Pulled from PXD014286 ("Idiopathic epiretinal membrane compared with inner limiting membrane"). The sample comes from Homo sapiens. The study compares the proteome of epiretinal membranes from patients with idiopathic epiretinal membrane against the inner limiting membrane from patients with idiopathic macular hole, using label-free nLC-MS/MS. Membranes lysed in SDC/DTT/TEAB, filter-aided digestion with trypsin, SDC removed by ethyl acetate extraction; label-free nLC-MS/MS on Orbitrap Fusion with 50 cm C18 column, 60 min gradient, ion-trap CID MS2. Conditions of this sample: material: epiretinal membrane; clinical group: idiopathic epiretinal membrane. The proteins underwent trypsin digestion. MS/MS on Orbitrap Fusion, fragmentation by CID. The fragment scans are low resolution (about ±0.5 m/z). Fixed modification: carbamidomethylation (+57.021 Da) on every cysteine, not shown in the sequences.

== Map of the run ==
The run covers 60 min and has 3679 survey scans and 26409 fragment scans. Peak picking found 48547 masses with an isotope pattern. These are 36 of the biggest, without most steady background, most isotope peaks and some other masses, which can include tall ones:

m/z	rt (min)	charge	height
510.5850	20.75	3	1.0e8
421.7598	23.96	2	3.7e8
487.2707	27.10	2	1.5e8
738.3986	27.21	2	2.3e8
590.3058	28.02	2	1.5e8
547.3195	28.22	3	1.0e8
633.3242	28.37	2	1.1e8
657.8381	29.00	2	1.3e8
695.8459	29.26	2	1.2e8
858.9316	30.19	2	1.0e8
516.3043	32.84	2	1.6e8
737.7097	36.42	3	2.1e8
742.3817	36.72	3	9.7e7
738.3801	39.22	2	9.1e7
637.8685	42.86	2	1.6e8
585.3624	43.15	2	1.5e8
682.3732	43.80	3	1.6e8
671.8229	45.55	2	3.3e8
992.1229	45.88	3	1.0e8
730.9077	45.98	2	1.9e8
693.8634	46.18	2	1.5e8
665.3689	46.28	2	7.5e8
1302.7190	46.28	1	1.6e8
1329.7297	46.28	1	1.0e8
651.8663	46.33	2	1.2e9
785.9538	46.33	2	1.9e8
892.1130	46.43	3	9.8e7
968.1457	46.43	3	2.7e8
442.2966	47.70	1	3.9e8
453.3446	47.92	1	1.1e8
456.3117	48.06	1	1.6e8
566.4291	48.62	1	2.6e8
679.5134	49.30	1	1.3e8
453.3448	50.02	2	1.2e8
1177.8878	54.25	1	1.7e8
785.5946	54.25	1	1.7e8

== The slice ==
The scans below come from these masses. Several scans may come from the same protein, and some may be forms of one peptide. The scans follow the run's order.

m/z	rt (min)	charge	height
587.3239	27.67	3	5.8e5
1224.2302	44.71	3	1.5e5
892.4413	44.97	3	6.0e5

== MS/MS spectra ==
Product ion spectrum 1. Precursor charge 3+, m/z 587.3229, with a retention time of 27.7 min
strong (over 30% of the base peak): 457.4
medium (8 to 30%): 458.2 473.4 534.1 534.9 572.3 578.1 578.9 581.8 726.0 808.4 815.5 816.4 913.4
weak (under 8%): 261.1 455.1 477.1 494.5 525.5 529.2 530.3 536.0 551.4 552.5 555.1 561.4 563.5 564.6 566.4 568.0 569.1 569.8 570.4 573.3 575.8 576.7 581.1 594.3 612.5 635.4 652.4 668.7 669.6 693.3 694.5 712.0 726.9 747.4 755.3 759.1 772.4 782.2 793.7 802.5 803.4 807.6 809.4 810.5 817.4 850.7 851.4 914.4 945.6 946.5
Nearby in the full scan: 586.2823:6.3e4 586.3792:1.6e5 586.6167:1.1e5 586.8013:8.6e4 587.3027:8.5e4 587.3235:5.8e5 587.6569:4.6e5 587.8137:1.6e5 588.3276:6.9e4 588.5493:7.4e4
Candidate sequences:
#1 RPAILTYHDVGLNYK (0.99)
Identified fragments: 594.3 -> y5, 693.3 -> y6 +V, 808.4 -> y7 +D, 945.6 -> y8 +H, 473.4 -> y8 2+, 551.4 -> b5, 652.4 -> b6 +T, 815.5 -> b7 +Y, 726.0 -> b13 2+, 534.1 -> b9 2+ or b5-NH3, 809.4 -> y7 iso1, 946.5 -> y8 iso1

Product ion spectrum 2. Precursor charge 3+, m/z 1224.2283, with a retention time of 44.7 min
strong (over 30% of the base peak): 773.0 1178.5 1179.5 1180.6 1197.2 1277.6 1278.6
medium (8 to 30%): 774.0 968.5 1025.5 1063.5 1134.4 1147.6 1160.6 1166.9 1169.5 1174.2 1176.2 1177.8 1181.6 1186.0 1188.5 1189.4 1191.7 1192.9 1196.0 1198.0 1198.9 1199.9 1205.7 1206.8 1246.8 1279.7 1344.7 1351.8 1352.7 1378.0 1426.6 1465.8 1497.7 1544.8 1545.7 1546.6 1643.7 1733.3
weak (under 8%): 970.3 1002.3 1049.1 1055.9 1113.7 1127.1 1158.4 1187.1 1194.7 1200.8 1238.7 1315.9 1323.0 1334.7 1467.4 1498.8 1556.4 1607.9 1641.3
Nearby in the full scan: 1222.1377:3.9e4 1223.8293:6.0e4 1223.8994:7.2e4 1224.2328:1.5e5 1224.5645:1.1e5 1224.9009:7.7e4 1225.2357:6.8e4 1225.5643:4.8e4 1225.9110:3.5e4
Candidate sequences:
#1 QEQAPVEDAGPTGANEDDSDVPAVVPLSEYDAVER selected as M+1 (0.70)
#2 QEQAPVEDAGPTGAN[Deamidated]EDDSDVPAVVPLSEYDAVER (0.05)
#3 other (0.25)
Identified fragments, taking the likeliest candidate: 1178.5 -> y10, 1277.6 -> y11 +V, 1544.8 -> y14 +PAV, 773.0 -> y14 2+, 1196.0 -> y22 2+, 1323.0 -> y25 2+ +PTG, 1025.5 -> b10, 1147.6 -> b23 2+, 1197.2 -> b24 2+ +V, 1246.8 -> b25 2+ +V, 1334.7 -> b14-NH3, 968.5 -> y8 or b9, 1063.5 -> b21 2+ or y9-H2O, 1351.8 -> y26 2+ or b27 2+, 1179.5 -> y10 iso1, 1278.6 -> y11 iso1, 1545.7 -> y14 iso1

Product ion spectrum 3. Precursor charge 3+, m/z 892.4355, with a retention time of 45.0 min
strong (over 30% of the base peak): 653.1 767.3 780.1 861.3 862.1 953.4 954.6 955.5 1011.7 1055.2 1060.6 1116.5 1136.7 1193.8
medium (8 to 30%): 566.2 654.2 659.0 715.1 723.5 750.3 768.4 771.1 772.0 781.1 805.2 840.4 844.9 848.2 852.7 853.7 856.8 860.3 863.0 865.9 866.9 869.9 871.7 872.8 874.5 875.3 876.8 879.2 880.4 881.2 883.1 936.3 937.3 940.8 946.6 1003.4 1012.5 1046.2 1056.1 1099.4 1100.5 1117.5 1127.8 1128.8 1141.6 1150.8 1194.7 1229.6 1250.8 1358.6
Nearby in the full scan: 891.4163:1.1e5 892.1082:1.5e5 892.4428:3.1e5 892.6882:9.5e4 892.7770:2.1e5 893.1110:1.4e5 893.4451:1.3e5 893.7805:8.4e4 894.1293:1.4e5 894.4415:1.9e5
Candidate sequences:
#1 NIITHAPNLDN[Deamidated]IELYWNSYNNR (0.75)
#2 NIITHAPN[Deamidated]LDNIELYWNSYNNR (0.10)
#3 other (0.15)
Identified fragments, taking the likeliest candidate: 566.2 -> y4, 653.1 -> y5 +S, 767.3 -> y6 +N, 953.4 -> y7 +W, 1116.5 -> y8 +Y, 1229.6 -> y9 +L, 1358.6 -> y10 +E, 862.1 -> b15 2+, 1193.8 -> b20 2+, 750.3 -> y6-NH3, 1099.4 -> y8-NH3, 654.2 -> y5 iso1, 768.4 -> y6 iso1

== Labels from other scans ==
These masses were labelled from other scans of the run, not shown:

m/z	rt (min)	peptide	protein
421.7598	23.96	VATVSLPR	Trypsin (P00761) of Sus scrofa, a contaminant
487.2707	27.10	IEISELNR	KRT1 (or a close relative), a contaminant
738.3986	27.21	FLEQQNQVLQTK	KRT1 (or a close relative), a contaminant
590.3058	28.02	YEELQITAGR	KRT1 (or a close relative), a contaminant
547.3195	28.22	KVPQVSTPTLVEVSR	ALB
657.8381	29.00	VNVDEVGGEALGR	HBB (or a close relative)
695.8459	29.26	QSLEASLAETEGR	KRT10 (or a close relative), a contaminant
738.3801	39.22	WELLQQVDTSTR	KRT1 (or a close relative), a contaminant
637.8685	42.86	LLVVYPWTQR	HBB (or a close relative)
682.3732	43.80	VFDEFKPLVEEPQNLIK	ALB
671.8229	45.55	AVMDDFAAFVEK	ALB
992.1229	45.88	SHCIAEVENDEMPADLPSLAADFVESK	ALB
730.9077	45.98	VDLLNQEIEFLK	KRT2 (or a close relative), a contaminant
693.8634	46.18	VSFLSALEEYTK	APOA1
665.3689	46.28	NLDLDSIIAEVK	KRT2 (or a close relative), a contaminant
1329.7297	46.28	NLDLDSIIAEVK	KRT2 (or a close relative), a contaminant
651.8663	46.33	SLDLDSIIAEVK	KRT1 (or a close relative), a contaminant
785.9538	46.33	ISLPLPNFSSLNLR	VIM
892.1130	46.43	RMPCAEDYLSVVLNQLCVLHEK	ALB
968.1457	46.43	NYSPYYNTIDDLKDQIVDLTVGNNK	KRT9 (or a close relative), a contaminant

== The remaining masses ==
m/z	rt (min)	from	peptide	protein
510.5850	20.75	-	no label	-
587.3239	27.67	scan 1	RPAILTYHDVGLNYK	NDRG2
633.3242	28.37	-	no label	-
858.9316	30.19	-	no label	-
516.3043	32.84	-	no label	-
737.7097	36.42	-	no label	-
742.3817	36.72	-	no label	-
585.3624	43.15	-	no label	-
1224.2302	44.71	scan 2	QEQAPVEDAGPTGANEDDSDVPAVVPLSEYDAVER selected as M+1 (uncertain)	AKAP12, if the peptide is right
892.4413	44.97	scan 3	NIITHAPNLDN[Deamidated]IELYWNSYNNR (site uncertain)	NDRG2
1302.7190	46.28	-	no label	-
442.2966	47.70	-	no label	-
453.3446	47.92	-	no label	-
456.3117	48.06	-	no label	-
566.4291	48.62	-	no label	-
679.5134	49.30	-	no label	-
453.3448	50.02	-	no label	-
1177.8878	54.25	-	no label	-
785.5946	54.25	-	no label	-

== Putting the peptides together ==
- Scans 1 and 3: 2 peptides of Protein NDRG2 (NDRG2, Q9UN36). These scans cover residues 62-76 and 219-240 of its 371 residues.